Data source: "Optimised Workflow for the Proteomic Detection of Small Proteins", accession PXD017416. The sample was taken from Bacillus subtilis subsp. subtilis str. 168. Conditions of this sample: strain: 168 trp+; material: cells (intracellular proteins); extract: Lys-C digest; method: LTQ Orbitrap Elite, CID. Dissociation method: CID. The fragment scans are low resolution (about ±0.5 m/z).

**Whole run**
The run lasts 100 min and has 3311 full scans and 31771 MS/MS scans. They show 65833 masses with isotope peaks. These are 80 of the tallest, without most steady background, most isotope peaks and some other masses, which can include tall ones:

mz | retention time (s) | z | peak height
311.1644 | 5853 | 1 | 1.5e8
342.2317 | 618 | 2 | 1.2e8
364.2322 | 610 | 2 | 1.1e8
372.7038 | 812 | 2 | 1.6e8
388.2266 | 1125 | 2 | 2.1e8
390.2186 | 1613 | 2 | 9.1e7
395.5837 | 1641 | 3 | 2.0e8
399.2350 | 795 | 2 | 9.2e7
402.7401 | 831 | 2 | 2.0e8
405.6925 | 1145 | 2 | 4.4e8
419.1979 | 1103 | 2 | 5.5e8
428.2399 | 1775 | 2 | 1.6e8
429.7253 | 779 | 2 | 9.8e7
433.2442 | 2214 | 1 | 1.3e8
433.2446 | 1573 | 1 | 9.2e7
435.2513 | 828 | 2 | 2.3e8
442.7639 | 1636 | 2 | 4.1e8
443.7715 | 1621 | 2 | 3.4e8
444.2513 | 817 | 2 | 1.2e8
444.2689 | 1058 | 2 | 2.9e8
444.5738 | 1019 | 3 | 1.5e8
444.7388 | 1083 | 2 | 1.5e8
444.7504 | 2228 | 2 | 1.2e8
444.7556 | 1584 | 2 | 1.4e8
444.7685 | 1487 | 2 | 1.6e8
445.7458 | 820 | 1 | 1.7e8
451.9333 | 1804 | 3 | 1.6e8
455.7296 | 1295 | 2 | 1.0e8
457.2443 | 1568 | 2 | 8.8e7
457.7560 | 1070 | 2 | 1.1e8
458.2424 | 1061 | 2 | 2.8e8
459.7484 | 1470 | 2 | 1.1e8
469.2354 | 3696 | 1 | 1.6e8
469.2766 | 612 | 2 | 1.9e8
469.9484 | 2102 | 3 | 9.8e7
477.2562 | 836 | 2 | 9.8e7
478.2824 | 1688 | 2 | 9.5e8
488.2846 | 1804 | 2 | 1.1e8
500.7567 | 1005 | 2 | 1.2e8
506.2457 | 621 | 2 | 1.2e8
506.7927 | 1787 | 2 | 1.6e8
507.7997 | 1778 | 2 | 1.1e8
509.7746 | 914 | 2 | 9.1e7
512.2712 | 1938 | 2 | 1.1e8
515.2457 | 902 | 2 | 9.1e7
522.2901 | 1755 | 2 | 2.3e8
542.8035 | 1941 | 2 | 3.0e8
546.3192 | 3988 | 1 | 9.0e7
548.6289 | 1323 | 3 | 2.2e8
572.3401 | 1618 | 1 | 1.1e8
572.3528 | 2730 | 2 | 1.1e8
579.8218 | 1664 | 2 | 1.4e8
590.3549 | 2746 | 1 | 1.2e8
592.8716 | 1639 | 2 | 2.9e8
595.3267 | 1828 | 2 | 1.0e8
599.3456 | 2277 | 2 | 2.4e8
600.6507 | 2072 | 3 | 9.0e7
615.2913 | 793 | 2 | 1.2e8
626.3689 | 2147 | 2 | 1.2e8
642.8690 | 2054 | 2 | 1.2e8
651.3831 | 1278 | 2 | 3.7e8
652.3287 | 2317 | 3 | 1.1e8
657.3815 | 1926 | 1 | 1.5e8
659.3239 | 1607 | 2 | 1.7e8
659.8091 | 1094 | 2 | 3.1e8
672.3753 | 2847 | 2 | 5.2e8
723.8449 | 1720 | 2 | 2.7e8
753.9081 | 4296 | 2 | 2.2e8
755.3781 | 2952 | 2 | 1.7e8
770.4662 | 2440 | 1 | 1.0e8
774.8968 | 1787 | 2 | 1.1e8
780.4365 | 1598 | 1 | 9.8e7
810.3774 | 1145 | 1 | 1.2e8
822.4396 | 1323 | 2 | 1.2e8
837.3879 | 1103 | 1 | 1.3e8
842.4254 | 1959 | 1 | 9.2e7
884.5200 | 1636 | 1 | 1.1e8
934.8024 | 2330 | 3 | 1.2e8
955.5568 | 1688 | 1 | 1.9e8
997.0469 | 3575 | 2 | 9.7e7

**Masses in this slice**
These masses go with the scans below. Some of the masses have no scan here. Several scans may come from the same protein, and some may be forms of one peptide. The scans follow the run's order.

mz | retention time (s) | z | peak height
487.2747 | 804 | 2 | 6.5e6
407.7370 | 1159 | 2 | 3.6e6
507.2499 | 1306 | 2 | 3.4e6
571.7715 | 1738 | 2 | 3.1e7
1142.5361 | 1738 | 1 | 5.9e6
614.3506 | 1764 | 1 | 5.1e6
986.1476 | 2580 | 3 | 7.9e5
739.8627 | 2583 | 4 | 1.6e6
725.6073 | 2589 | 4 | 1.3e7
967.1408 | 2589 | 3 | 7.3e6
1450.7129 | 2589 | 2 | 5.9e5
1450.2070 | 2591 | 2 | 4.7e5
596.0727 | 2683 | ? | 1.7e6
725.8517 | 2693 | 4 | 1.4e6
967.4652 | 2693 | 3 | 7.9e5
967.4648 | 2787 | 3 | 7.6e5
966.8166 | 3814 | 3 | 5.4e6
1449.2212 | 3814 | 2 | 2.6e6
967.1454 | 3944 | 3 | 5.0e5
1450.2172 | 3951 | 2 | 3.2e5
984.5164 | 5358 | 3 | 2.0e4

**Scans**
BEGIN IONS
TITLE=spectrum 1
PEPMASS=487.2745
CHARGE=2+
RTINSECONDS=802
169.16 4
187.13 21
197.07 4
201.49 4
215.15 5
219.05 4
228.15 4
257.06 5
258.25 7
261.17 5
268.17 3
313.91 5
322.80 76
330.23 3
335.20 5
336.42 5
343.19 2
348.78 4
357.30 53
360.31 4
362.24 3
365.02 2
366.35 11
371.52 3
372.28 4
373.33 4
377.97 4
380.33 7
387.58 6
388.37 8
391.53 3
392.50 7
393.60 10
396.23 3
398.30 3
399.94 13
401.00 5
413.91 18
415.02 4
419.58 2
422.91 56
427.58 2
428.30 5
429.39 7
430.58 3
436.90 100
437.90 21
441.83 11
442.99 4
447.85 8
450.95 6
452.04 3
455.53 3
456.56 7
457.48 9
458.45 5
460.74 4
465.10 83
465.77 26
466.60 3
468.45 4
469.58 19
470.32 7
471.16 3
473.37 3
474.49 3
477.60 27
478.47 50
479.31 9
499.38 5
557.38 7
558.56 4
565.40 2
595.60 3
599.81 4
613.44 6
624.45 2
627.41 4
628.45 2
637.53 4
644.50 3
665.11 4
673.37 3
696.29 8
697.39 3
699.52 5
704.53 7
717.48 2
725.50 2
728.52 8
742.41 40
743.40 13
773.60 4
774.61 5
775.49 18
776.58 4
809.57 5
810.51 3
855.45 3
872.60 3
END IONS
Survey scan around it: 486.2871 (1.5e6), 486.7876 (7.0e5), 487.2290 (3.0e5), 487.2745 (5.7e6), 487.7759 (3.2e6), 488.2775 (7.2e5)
Peptide call: no confident match

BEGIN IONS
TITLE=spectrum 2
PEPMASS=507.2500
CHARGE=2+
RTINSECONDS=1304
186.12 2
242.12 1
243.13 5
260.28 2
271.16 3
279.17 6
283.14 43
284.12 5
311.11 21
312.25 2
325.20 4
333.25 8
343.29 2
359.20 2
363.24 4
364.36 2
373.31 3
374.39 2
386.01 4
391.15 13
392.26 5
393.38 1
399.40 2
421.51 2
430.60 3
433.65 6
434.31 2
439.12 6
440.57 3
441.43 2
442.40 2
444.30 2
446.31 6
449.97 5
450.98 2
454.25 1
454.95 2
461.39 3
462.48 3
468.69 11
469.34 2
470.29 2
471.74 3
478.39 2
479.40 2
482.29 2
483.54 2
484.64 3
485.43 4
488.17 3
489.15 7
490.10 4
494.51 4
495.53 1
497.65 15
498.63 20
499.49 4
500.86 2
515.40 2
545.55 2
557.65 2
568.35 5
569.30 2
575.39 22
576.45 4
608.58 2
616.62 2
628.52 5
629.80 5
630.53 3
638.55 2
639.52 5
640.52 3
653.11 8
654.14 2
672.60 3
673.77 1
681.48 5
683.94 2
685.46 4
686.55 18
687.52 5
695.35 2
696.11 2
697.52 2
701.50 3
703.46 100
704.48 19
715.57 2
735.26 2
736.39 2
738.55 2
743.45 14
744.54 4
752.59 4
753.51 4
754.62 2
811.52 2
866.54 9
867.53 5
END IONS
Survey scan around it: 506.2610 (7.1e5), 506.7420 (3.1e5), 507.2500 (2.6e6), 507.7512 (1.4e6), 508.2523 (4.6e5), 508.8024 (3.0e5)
Peptide call: FYQEIGEK
Probability: 0.99
What each peak is: 703.46 -> y6 | 283.14 -> a2 | 575.39 -> y5 | 311.11 -> b2 | 498.63 -> precursor-H2O 2+ | 704.48 -> y6 isotope | 866.54 -> y7 | 333.25 -> y3 | 446.31 -> y4 | 568.35 -> b4 | 681.48 -> b5 | 576.45 -> y5 isotope | 685.46 -> y6-H2O | 569.30 -> b4 isotope

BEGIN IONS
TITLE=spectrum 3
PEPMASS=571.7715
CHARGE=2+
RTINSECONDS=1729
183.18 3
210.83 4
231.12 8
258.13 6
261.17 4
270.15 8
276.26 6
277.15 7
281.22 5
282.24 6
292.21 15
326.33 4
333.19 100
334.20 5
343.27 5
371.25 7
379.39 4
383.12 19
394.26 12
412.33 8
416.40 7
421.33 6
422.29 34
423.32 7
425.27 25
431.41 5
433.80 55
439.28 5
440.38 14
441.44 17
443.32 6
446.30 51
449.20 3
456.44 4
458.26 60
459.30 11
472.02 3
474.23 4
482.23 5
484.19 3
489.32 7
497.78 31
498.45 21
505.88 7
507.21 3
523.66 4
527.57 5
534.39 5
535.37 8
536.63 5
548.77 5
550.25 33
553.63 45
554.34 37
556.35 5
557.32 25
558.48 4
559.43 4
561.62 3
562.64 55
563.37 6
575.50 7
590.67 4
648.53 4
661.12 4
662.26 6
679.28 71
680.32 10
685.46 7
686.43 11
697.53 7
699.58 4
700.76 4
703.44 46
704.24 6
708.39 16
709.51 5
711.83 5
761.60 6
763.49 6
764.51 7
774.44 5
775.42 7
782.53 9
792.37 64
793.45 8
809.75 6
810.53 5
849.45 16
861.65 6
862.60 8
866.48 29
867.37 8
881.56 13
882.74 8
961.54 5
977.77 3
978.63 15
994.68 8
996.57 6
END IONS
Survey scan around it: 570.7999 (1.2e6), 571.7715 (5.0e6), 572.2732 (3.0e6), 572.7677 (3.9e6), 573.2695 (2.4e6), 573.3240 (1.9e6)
Relative to scan 2, the neutral mass is about 129.04 Da heavier. The peaks in common include scan 2's y3, y4, y6 and y7. Moved by the same mass: scan 2's b2 to 440.38 (b3 here).
Peptide call: EFYQEIGEK
Probability: 0.99
What each peak is: 333.19 -> y3 | 679.28 -> b5-H2O | 792.37 -> b6-H2O | 433.80 -> y7 2+ | 562.64 -> precursor-H2O 2+ | 446.30 -> y4 | 703.44 -> y6 | 422.29 -> b3-H2O | 550.25 -> b4-H2O | 866.48 -> y7 | 557.32 -> y5-H2O | 498.45 -> y8-H2O 2+ | 849.45 -> b7-H2O or y7-NH3 | 440.38 -> b3 | 686.43 -> y6-NH3 | 793.45 -> b6-H2O isotope | 412.33 -> a3 | 423.32 -> b3-H2O isotope | 685.46 -> y6-H2O | 277.15 -> b2 | 704.24 -> y6 isotope | 276.26 -> y2 | 558.48 -> y5-H2O isotope

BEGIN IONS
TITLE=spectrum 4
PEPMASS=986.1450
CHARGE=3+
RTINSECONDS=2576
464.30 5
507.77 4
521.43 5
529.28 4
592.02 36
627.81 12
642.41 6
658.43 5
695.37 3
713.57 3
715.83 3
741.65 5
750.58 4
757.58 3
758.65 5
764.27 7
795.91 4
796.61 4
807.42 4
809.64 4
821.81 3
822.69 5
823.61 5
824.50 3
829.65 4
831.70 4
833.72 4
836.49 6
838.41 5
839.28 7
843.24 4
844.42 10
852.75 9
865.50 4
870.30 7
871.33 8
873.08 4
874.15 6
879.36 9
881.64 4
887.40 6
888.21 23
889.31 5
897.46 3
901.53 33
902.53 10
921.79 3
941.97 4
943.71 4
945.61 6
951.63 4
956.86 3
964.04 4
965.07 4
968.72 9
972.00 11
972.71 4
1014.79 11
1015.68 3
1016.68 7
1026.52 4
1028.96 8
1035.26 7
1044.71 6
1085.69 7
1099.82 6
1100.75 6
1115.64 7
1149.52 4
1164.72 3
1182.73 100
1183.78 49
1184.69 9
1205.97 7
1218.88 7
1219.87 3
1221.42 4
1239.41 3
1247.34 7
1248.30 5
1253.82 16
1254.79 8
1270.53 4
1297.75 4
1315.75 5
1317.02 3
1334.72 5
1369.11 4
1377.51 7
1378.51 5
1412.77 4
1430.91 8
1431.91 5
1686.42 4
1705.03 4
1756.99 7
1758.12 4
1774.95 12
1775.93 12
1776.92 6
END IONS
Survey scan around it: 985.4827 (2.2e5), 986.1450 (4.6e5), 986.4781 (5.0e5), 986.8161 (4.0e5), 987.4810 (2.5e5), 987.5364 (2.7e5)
Peptide call: not identified

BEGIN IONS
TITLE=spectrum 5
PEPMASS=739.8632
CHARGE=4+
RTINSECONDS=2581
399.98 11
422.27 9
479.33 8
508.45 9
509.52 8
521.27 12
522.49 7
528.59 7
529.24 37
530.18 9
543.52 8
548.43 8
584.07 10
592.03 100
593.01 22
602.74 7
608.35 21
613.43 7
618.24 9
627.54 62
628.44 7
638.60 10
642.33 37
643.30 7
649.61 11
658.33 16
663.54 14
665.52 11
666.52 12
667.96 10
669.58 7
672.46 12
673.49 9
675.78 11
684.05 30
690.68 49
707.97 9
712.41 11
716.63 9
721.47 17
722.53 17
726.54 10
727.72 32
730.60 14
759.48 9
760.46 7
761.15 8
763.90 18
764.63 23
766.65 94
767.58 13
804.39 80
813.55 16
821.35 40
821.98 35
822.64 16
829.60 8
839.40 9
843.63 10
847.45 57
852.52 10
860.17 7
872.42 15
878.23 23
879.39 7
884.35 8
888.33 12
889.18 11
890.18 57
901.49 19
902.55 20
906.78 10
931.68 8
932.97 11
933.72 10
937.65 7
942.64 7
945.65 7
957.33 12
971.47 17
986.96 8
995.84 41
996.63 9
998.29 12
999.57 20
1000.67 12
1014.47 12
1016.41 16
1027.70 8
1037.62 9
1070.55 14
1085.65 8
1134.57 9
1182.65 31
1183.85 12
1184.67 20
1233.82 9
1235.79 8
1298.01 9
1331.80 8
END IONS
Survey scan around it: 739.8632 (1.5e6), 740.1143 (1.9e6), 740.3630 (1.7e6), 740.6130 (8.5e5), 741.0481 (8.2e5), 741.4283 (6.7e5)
Peptide call: EC(cam)QELVERTGIDC(cam)LAPALGSVH(cam)GPYK
Probability: 0.40
Not ruled out: EC(cam)QELVERTGIDC(cam)LAPALGSVHGPYK(cam), probability 0.15
The site of the modification is ambiguous.
What each peak is for the leading candidate: 592.03 -> y11 2+ | 766.65 -> y21 3+ | 804.39 -> y22 3+ | 627.54 -> y12 2+ | 847.45 -> y23 3+ | 890.18 -> y24 3+ | 690.68 -> y19 3+ | 821.35 -> y15 2+ | 642.33 -> b5-H2O | 529.24 -> b4-H2O | 1182.65 -> y11 | 684.05 -> y13 2+ | 878.23 -> y16 2+ | 901.49 -> y8 | 763.90 -> y14 2+ | 658.33 -> y5 | 888.33 -> b7 | 957.33 -> y18 2+ | 1014.47 -> y9 | 906.78 -> y17 2+ | 852.52 -> b14 2+ | 530.18 -> b4-H2O isotope | 759.48 -> b6 | 543.52 -> y10 2+ | 1085.65 -> y10

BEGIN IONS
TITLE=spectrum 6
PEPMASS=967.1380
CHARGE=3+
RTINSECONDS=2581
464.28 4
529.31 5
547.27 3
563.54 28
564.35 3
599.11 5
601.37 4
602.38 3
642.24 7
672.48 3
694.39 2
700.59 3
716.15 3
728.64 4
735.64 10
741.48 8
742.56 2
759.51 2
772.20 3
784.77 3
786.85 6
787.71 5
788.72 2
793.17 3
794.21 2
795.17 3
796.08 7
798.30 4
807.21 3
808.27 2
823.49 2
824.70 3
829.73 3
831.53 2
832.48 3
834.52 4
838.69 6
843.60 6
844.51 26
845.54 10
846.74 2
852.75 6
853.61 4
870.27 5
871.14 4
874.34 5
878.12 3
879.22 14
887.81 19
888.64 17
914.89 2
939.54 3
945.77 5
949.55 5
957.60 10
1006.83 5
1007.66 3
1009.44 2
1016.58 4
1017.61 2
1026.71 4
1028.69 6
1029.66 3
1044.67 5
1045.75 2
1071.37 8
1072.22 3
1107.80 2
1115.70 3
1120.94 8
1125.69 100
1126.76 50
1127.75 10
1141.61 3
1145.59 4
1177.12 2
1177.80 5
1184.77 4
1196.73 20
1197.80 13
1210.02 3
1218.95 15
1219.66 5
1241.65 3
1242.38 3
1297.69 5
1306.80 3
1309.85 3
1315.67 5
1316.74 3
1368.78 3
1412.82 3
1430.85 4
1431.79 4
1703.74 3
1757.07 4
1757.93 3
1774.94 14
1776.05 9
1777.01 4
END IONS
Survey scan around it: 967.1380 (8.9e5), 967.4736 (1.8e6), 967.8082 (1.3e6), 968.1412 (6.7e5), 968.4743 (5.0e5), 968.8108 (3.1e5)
Peptide call: EC(cam)QELVERTGIDC(cam)LAPALGSVHGPYK
Probability: 0.99
What each peak is: 1125.69 -> y11 | 1126.76 -> y11 isotope | 563.54 -> y11 2+ | 844.51 -> y8 | 1196.73 -> y12 | 887.81 -> b15 2+ | 1218.95 -> b22 2+ | 879.22 -> b15-H2O 2+ | 1774.94 -> b15 | 1197.80 -> y12 isotope | 845.54 -> y8 isotope | 735.64 -> y14 2+ | 957.60 -> y9 | 1776.05 -> b15 isotope | 1120.94 -> y21 2+ | 1297.69 -> b11-H2O | 1315.67 -> b11 | 1044.67 -> b8 | 464.28 -> y4 | 601.37 -> y5 | 1431.79 -> b12 isotope | 1145.59 -> b9 | 1430.85 -> b12 | 1316.74 -> b11 isotope | 878.12 -> y17 2+ | 547.27 -> b4 | 700.59 -> y6 | 939.54 -> y9-H2O | 1309.85 -> y13 | 759.51 -> b6 | 1045.75 -> b8 isotope

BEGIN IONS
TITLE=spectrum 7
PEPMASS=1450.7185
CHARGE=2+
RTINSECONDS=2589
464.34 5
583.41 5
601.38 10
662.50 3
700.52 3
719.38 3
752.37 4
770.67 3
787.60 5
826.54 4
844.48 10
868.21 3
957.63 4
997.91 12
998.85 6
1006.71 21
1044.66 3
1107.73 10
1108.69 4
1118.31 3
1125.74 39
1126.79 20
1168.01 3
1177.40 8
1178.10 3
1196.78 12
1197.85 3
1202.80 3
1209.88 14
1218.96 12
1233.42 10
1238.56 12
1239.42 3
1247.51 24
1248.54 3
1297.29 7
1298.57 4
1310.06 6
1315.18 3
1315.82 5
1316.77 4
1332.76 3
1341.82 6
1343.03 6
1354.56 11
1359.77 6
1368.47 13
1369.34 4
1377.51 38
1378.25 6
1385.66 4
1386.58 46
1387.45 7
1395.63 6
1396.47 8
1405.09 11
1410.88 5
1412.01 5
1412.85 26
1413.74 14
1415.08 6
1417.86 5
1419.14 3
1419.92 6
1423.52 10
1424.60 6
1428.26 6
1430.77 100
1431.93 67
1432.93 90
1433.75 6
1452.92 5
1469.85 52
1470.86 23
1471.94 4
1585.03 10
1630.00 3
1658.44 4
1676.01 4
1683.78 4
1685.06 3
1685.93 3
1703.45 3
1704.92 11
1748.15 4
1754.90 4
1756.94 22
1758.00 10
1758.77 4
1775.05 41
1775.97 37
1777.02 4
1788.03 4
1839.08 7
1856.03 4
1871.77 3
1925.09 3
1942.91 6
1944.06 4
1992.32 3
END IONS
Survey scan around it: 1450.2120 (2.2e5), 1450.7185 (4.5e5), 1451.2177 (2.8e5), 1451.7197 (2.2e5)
Peptide call: EC(cam)QELVERTGIDC(cam)LAPALGSVHGPYK picked at isotope +1
Probability: 0.90
What each peak is: 1430.77 -> b12 | 1431.93 -> b12 isotope | 1469.85 -> y14 | 1775.05 -> b15 | 1125.74 -> y11 | 1377.51 -> b25 2+ | 1775.97 -> b15 isotope | 1412.85 -> b12-H2O | 1470.86 -> y14 isotope | 1756.94 -> b15-H2O | 1006.71 -> y19 2+ | 1126.79 -> y11 isotope | 1209.88 -> b22-H2O 2+ | 1218.96 -> b22 2+ | 1196.78 -> y12 | 997.91 -> y19-H2O 2+ | 1585.03 -> y15 | 844.48 -> y8 | 1758.00 -> b15-H2O isotope | 1107.73 -> y11-H2O | 601.38 -> y5 | 1177.40 -> y22 2+ | 1839.08 -> y18-NH3 | 1942.91 -> b17 | 464.34 -> y4 | 1315.82 -> b11 | 1452.92 -> y14-NH3 | 787.60 -> y7 | 583.41 -> y5-H2O | 957.63 -> y9 | 1944.06 -> b17 isotope | 1856.03 -> y18 | 1316.77 -> b11 isotope | 826.54 -> y8-H2O | 700.52 -> y6 | 1044.66 -> b8 | 1925.09 -> b17-H2O | 1197.85 -> y12 isotope | 1202.80 -> b10

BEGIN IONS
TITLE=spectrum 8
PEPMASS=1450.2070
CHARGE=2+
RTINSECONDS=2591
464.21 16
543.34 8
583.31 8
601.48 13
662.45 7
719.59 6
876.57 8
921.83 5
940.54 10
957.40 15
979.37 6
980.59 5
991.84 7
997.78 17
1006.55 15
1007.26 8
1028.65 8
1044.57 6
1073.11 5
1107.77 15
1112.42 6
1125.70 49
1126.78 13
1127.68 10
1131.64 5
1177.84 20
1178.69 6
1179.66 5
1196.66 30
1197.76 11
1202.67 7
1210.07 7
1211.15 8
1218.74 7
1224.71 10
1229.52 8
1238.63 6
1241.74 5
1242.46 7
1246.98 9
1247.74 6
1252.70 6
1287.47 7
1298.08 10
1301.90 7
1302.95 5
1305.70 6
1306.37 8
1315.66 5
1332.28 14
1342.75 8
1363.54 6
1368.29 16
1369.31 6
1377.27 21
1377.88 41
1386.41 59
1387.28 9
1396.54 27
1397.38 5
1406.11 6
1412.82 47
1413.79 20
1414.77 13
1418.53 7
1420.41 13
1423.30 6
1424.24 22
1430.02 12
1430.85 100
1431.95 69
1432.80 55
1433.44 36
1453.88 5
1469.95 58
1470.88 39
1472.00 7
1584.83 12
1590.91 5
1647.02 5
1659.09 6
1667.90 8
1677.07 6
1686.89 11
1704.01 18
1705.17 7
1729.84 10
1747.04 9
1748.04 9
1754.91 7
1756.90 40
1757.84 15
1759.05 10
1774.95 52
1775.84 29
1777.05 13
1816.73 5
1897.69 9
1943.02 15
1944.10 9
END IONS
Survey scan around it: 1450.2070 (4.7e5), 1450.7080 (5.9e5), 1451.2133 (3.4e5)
Same neutral mass as scan 6, in a different charge state and at about the same time. Recurring here: scan 6's b11, b12, b15, y4, y5, y9, y11 and y12.
Peptide call: EC(cam)QELVERTGIDC(cam)LAPALGSVHGPYK
Probability: 0.99
What each peak is: 1430.85 -> b12 | 1431.95 -> b12 isotope | 1469.95 -> y14 | 1774.95 -> b15 | 1125.70 -> y11 | 1412.82 -> b12-H2O | 1756.90 -> b15-H2O | 1470.88 -> y14 isotope | 1196.66 -> y12 | 1775.84 -> b15 isotope | 1704.01 -> b14 | 997.78 -> y19-H2O 2+ | 464.21 -> y4 | 1757.84 -> b15-H2O isotope | 1006.55 -> y19 2+ | 957.40 -> y9 | 1107.77 -> y11-H2O | 1943.02 -> b17 | 601.48 -> y5 | 1126.78 -> y11 isotope | 1584.83 -> y15 | 1686.89 -> b14-NH3 | 1197.76 -> y12 isotope | 940.54 -> y9-NH3 | 1944.10 -> b17 isotope | 583.31 -> y5-H2O | 1028.65 -> y10 | 1705.17 -> b14 isotope | 1754.91 -> y17 | 1202.67 -> b10 | 1044.57 -> b8 | 1305.70 -> y24 2+ | 1315.66 -> b11 | 1241.74 -> y23 2+ | 1590.91 -> b13

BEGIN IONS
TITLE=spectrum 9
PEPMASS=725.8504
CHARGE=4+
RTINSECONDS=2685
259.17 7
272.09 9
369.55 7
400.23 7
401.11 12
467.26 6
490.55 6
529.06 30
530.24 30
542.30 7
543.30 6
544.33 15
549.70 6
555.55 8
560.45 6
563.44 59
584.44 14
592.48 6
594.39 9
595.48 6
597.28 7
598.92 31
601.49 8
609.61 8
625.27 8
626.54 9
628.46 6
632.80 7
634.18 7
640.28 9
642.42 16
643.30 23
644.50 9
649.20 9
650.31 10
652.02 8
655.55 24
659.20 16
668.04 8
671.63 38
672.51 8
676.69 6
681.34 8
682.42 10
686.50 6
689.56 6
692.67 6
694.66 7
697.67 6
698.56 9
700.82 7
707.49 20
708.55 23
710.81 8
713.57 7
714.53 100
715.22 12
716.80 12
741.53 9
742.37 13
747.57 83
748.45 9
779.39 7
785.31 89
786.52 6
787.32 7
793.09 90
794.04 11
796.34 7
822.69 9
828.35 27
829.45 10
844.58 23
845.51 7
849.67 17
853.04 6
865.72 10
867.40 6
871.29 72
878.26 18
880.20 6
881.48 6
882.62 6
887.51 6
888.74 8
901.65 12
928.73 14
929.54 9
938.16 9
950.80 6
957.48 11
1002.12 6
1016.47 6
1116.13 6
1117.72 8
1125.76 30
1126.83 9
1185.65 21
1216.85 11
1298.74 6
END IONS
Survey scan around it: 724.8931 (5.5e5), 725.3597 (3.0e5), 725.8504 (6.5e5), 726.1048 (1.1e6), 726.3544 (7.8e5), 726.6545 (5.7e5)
Peptide call: EC(cam)QELVER(cit)TGIDC(cam)LAPALGSVHGPYK
Probability: 0.50
Not ruled out: EC(cam)Q(deam)ELVERTGIDC(cam)LAPALGSVHGPYK, probability 0.35
The site of the modification is ambiguous.
What each peak is for the leading candidate: 793.09 -> y15 2+ | 871.29 -> y24 3+ or b7-NH3 | 563.44 -> y11 2+ | 671.63 -> y19 3+ | 598.92 -> y12 2+ | 529.06 -> y15 3+ or b4-H2O | 1125.76 -> y11 | 655.55 -> y13 2+ | 643.30 -> b5-NH3 | 844.58 -> y8 | 878.26 -> y17 2+ | 849.67 -> y16 2+ | 928.73 -> y18 2+ | 401.11 -> b3-NH3 | 957.48 -> y9 | 682.42 -> y6-H2O | 644.50 -> b5-NH3 isotope | 272.09 -> b2-H2O | 1126.83 -> y11 isotope | 601.49 -> y5 | 796.34 -> b13 2+ | 845.51 -> y8 isotope | 853.04 -> b14 2+

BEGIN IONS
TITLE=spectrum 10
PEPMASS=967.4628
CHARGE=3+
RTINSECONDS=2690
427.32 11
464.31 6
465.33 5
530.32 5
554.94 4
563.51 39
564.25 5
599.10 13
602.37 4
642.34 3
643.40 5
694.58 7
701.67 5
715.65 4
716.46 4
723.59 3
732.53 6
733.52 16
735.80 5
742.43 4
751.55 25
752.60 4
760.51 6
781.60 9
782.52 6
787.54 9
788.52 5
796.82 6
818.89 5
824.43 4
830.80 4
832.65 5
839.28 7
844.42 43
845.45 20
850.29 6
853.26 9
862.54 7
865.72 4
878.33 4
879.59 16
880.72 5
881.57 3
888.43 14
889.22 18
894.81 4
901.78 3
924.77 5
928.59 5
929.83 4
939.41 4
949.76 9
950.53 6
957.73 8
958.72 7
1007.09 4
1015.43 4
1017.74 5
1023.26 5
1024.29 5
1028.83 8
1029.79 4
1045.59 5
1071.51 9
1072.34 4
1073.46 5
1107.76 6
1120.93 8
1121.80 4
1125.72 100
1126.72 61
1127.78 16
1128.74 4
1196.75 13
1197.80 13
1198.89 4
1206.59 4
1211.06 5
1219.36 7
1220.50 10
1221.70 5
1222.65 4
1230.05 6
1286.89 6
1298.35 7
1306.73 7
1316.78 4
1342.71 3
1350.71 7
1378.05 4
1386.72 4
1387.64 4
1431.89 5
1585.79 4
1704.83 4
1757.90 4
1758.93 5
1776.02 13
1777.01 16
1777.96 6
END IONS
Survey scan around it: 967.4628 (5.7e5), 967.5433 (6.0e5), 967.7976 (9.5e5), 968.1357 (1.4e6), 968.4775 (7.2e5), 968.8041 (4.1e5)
Compared with scan 8, the neutral mass is about 0.97 Da heavier. The peaks in common include that scan's y4, y9, y11 and y12.
Peptide call: EC(cam)QELVER(cit)TGIDC(cam)LAPALGSVHGPYK
Probability: 0.55
Not ruled out: EC(cam)Q(deam)ELVERTGIDC(cam)LAPALGSVHGPYK, probability 0.25
The site of the modification is ambiguous.
What each peak is for the leading candidate: 1125.72 -> y11 | 1126.72 -> y11 isotope | 844.42 -> y8 | 563.51 -> y11 2+ | 845.45 -> y8 isotope | 879.59 -> b15-H2O 2+ | 1777.01 -> b15 isotope | 888.43 -> b7 | 1196.75 -> y12 | 599.10 -> y12 2+ | 1776.02 -> b15 | 1071.51 -> y20 2+ | 853.26 -> b14 2+ | 787.54 -> y7 | 957.73 -> y9 | 1219.36 -> b22 2+ | 1107.76 -> y11-H2O | 464.31 -> y4 | 1431.89 -> b12 | 788.52 -> y7 isotope | 1758.93 -> b15-H2O isotope | 1045.59 -> b8 | 1757.90 -> b15-H2O | 716.46 -> b12 2+ | 602.37 -> b10 2+ | 742.43 -> b6-NH3 | 1316.78 -> b11 | 1007.09 -> y19 2+ | 1704.83 -> b14 | 642.34 -> b5-H2O

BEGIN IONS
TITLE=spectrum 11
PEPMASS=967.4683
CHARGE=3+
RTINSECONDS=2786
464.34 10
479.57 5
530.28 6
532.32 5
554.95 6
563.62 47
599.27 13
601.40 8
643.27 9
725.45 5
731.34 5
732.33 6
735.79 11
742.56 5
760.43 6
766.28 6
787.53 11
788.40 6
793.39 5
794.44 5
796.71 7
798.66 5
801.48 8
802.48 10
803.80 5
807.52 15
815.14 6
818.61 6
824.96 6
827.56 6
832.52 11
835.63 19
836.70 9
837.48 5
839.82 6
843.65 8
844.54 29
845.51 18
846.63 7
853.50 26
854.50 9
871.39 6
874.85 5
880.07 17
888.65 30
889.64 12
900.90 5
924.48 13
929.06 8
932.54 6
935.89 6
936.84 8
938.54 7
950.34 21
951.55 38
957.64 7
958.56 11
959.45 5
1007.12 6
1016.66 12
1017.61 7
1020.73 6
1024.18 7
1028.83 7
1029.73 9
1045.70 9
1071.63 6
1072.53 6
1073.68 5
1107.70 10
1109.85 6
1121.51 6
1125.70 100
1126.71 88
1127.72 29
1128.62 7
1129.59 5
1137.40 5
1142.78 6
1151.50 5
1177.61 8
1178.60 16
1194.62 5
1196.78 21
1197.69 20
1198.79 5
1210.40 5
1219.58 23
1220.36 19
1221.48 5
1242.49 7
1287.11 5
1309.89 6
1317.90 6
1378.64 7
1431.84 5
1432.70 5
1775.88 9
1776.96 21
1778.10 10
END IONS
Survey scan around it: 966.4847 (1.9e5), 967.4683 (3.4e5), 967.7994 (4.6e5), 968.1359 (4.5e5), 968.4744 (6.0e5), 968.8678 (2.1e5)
Relative to scan 8, this peptide measures about 0.98 Da heavier. Shared peaks include scan 8's y4, y5, y9, y11 and y12.
Peptide call: EC(cam)QELVER(cit)TGIDC(cam)LAPALGSVHGPYK
Probability: 0.55
Not ruled out: EC(cam)Q(deam)ELVERTGIDC(cam)LAPALGSVHGPYK, probability 0.15
The site of the modification is ambiguous.
What each peak is for the leading candidate: 1125.70 -> y11 | 1126.71 -> y11 isotope | 563.62 -> y11 2+ | 888.65 -> b15 2+ or b7 | 844.54 -> y8 | 1196.78 -> y12 | 1197.69 -> y12 isotope | 845.51 -> y8 isotope | 1178.60 -> y12-H2O | 599.27 -> y12 2+ | 832.52 -> b23 3+ | 735.79 -> y14 2+ | 787.53 -> y7 | 464.34 -> y4 | 1107.70 -> y11-H2O | 1775.88 -> b15 | 643.27 -> b5-NH3 | 1045.70 -> b8 | 1177.61 -> y22 2+ | 601.40 -> y5 | 1242.49 -> y23 2+ | 957.64 -> y9 | 1007.12 -> y19 2+ | 1309.89 -> y13 | 1071.63 -> y20 2+ | 788.40 -> y7 isotope | 530.28 -> b4-NH3 | 1432.70 -> b12 isotope | 1431.84 -> b12

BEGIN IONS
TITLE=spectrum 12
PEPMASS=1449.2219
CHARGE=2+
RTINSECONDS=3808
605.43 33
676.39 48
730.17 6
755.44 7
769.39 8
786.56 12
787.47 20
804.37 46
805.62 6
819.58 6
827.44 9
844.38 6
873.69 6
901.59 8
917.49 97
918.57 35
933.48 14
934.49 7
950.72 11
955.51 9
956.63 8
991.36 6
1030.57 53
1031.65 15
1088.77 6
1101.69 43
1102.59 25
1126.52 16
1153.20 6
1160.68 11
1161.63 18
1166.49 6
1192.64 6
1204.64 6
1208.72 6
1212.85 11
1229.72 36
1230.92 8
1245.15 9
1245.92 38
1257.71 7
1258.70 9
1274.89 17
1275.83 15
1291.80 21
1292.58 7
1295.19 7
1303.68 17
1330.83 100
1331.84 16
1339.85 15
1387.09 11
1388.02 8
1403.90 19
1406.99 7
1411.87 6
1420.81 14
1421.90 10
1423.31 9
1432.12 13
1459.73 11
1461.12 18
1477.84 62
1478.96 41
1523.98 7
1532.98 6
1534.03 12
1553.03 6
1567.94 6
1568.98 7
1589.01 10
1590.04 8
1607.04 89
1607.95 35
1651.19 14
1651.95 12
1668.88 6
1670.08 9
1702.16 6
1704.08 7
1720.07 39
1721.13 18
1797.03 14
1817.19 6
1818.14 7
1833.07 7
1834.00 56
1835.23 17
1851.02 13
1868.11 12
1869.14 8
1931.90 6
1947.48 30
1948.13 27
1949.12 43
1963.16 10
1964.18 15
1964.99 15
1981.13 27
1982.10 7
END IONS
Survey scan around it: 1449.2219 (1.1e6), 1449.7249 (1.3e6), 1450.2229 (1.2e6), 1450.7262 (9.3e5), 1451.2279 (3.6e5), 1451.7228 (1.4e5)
Peptide call: GYAVGQFNLNNLEFTQAILQAAEEEK
Probability: 0.99
What each peak is: 1330.83 -> y12 | 917.49 -> y8 | 1607.04 -> y14 | 1477.84 -> y13 | 1834.00 -> y16 | 1030.57 -> y9 | 676.39 -> y6 | 804.37 -> y7 | 1101.69 -> y10 | 1478.96 -> y13 isotope | 1720.07 -> y15 | 1229.72 -> y11 | 1607.95 -> y14 isotope | 918.57 -> y8 isotope | 605.43 -> y5 | 1981.13 -> b18 | 1948.13 -> y17 | 1102.59 -> y10 isotope | 1291.80 -> b12 | 787.47 -> y7-NH3 | 1403.90 -> b13-NH3 | 1721.13 -> y15 isotope | 1161.63 -> b11-NH3 or y20 2+ | 1303.68 -> y23 2+ | 1274.89 -> b12-NH3 | 1331.84 -> y12 isotope | 1031.65 -> y9 isotope | 1964.99 -> b18-NH3 isotope | 1275.83 -> b12-NH3 isotope | 1964.18 -> b18-NH3 | 933.48 -> b9-NH3 | 1420.81 -> b13 | 1797.03 -> b16 | 1851.02 -> b17-NH3 | 1868.11 -> b17 | 1160.68 -> b11-H2O | 950.72 -> b9 | 1963.16 -> b18-H2O | 1421.90 -> b13 isotope | 1869.14 -> b17 isotope | 934.49 -> b9-NH3 isotope | 1568.98 -> b14 isotope | 1982.10 -> b18 isotope | 1702.16 -> y15-H2O | 1567.94 -> b14 | 1668.88 -> b15 | 819.58 -> b8-H2O

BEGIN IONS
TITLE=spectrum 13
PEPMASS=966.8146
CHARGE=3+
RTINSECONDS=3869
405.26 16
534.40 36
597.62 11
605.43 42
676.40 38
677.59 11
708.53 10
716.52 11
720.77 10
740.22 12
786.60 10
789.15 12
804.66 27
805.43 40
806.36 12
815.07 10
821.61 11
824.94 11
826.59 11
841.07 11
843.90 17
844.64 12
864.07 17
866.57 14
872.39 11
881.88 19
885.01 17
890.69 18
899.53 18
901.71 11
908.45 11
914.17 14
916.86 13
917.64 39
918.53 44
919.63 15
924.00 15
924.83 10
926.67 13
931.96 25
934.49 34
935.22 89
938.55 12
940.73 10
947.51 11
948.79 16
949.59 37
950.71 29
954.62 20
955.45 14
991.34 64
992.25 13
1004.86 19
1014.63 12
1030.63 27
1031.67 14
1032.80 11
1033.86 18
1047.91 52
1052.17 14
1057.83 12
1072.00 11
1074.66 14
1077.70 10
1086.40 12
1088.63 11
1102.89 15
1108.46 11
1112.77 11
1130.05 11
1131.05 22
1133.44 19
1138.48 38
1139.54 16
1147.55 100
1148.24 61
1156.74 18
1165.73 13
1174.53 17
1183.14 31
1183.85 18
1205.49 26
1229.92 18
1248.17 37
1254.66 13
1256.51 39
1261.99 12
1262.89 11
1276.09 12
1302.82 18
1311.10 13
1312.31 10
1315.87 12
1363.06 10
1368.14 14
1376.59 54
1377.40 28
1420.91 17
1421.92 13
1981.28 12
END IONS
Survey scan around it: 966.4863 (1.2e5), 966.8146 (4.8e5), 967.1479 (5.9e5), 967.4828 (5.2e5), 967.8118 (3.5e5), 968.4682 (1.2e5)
Peptide call: GYAVGQFNLNN(deam)LEFTQAILQAAEEEK
Probability: 0.25
Not ruled out: GYAVGQFNLNNLEFTQAILQ(deam)AAEEEK, probability 0.25; GYAVGQFNLN(deam)NLEFTQAILQAAEEEK, probability 0.20; GYAVGQFNLNNLEFTQ(deam)AILQAAEEEK, probability 0.15
The site of the modification is ambiguous.
What each peak is for the leading candidate: 1147.55 -> b21 2+ | 935.22 -> b17 2+ | 991.34 -> b18 2+ | 1376.59 -> b25 2+ | 1047.91 -> b19 2+ | 605.43 -> y5 | 917.64 -> y8 | 676.40 -> y6 | 534.40 -> y4 | 1183.14 -> b22 2+ | 1030.63 -> y9 | 804.66 -> y7 | 1229.92 -> y11 | 890.69 -> b16-H2O 2+ | 899.53 -> b16 2+ or y8-H2O | 405.26 -> y3 | 1254.66 -> y22 2+ | 677.59 -> y6 isotope | 1088.63 -> y19 2+ | 786.60 -> y7-H2O

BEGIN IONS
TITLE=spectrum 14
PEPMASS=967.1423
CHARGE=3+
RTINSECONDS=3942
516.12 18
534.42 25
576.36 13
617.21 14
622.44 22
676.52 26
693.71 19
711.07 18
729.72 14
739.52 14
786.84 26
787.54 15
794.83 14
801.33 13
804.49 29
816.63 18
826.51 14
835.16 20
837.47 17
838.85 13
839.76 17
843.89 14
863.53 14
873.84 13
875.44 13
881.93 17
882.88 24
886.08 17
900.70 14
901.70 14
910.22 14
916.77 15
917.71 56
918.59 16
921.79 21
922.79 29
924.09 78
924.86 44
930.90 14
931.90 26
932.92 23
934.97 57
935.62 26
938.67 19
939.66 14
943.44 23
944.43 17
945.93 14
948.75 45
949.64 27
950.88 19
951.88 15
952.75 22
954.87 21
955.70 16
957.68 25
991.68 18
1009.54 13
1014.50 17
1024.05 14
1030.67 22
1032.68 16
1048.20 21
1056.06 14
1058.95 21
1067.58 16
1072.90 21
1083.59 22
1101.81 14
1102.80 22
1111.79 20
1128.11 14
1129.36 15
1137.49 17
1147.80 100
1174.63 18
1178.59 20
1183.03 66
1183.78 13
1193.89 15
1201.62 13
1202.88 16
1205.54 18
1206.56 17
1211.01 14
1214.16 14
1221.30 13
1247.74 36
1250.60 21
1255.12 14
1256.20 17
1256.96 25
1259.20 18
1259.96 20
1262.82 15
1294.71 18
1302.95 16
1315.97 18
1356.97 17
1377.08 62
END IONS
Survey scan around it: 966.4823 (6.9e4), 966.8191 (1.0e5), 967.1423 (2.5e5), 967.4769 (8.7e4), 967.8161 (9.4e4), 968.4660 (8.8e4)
Peptide call: GYAVGQFNLNNLEFTQ(deam)AILQAAEEEK picked at isotope +1
Probability: 0.40
Not ruled out: GYAVGQFNLN(deam)NLEFTQAILQAAEEEK picked at isotope +1, probability 0.30
What each peak is for the leading candidate: 1147.80 -> b21 2+ | 1183.03 -> b22 2+ | 1377.08 -> b25 2+ | 934.97 -> b17 2+ | 917.71 -> y8 | 1247.74 -> b23 2+ | 804.49 -> y7 | 676.52 -> y6 | 534.42 -> y4 | 1030.67 -> y9 | 1048.20 -> b19 2+ | 835.16 -> b15 2+ | 1178.59 -> b11 | 991.68 -> b18 2+ | 711.07 -> b13 2+ | 837.47 -> b8 | 918.59 -> y8 isotope | 1101.81 -> y10 | 576.36 -> b6

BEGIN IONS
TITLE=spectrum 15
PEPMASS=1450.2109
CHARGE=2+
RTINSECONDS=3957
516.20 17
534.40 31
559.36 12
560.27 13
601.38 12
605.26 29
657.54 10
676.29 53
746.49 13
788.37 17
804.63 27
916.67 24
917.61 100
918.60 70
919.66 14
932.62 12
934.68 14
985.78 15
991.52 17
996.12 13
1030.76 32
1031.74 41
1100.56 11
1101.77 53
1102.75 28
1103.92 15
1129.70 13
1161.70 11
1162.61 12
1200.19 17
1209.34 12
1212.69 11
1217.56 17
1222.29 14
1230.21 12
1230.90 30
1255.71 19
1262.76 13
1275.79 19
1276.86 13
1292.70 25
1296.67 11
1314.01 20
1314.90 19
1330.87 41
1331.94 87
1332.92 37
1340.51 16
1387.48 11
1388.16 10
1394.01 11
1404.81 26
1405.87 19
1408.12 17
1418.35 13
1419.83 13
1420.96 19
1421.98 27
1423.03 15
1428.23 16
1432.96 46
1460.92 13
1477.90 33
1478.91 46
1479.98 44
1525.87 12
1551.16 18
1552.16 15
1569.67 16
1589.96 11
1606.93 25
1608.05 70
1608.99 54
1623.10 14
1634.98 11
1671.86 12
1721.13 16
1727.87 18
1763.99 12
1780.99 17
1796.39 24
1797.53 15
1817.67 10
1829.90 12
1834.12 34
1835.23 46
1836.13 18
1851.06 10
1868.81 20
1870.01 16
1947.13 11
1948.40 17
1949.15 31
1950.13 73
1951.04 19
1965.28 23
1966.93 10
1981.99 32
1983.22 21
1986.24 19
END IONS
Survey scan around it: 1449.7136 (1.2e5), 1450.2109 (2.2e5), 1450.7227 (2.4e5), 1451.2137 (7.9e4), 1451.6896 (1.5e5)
Peptide call: GYAVGQFNLN(deam)NLEFTQAILQ(deam)AAEEEK
Probability: 0.45
Not ruled out: GYAVGQFNLNN(deam)LEFTQAILQ(deam)AAEEEK, probability 0.20; GYAVGQFNLN(deam)NLEFTQAILQAAEEEK picked at isotope +1, probability 0.10; GYAVGQFN(deam)LNNLEFTQAILQ(deam)AAEEEK, probability 0.05
What each peak is for the leading candidate: 1331.94 -> y12 | 1950.13 -> y17 | 1608.05 -> y14 | 1608.99 -> y14 isotope | 676.29 -> y6 | 1478.91 -> y13 | 1835.23 -> y16 | 1479.98 -> y13 isotope | 1031.74 -> y9 | 1332.92 -> y12 isotope | 1981.99 -> b18 | 534.40 -> y4 | 1230.90 -> y11 | 605.26 -> y5 | 804.63 -> y14 2+ | 1421.98 -> b13 or y25 2+ | 1404.81 -> b13-NH3 | 1292.70 -> b12 | 1275.79 -> b12-NH3 | 1951.04 -> y17 isotope | 1405.87 -> b13-NH3 isotope | 1836.13 -> y16 isotope | 1780.99 -> b16-NH3 | 1721.13 -> y15 | 1340.51 -> y24 2+ | 1276.86 -> b12-NH3 isotope | 1460.92 -> y13-H2O | 1162.61 -> b11-NH3 | 559.36 -> b6-NH3 | 932.62 -> b9-H2O | 1161.70 -> b11-H2O | 1589.96 -> y14-H2O | 1851.06 -> b17-H2O

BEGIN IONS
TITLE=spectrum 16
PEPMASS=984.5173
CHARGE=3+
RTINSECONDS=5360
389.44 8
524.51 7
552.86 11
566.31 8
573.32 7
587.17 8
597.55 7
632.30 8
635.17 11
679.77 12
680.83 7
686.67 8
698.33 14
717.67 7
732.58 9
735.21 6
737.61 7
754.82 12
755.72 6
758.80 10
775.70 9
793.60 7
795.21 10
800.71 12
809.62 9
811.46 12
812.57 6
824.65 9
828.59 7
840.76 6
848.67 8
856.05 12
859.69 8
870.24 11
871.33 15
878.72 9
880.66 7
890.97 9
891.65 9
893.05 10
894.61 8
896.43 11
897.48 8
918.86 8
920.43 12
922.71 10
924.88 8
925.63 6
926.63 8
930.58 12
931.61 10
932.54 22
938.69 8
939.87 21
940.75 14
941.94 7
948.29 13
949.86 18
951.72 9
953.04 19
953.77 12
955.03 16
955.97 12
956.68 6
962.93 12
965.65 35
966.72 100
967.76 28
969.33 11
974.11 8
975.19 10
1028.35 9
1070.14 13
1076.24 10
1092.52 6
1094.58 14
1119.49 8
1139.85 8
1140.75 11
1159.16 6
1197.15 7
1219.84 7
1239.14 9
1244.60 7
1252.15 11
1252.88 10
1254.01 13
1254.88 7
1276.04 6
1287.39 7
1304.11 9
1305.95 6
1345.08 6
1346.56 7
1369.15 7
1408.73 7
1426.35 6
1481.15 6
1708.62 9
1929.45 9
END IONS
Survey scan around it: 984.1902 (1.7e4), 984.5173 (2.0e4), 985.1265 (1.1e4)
Peptide call: no confident match

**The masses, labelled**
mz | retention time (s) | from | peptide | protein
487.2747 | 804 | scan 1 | unknown | -
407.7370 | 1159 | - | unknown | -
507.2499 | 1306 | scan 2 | FYQEIGEK | gsiB
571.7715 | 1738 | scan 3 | EFYQEIGEK | gsiB
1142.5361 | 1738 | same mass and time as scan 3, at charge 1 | EFYQEIGEK | gsiB
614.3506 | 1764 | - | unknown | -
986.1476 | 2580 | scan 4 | unknown | -
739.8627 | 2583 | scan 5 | EC(cam)QELVERTGIDC(cam)LAPALGSVH(cam)GPYK (only a guess) | fbaA, if the peptide is right
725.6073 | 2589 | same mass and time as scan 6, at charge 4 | EC(cam)QELVERTGIDC(cam)LAPALGSVHGPYK | fbaA
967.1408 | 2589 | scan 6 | EC(cam)QELVERTGIDC(cam)LAPALGSVHGPYK | fbaA
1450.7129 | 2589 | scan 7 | EC(cam)QELVERTGIDC(cam)LAPALGSVHGPYK picked at isotope +1 | fbaA
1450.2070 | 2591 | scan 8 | EC(cam)QELVERTGIDC(cam)LAPALGSVHGPYK | fbaA
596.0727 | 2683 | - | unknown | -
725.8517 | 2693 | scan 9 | EC(cam)QELVER(cit)TGIDC(cam)LAPALGSVHGPYK (only a guess) | fbaA, if the peptide is right
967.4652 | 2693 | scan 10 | EC(cam)QELVER(cit)TGIDC(cam)LAPALGSVHGPYK (site uncertain) | fbaA
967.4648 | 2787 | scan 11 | EC(cam)QELVER(cit)TGIDC(cam)LAPALGSVHGPYK (uncertain) | fbaA, if the peptide is right
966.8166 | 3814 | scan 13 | GYAVGQFNLNN(deam)LEFTQAILQAAEEEK (site uncertain) | fbaA
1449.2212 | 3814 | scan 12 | GYAVGQFNLNNLEFTQAILQAAEEEK | fbaA
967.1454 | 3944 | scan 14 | GYAVGQFNLNNLEFTQ(deam)AILQAAEEEK picked at isotope +1 (only a guess) | fbaA, if the peptide is right
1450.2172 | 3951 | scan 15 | GYAVGQFNLN(deam)NLEFTQAILQ(deam)AAEEEK (modification uncertain) | fbaA
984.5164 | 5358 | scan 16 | unknown | -

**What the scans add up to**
- Scans 2 and 3: 2 peptides of Glucose starvation-inducible protein B (gsiB, P26907). These scans cover residues 47-55 of its 123 residues.
- Scans 6, 7, 8, 10, 12, 13 and 15: 2 peptides of Probable fructose-bisphosphate aldolase (fbaA, P13243). These scans cover residues 17-42 and 160-185 of its 285 residues. Scans 5, 9, 11 and 14 may belong here too.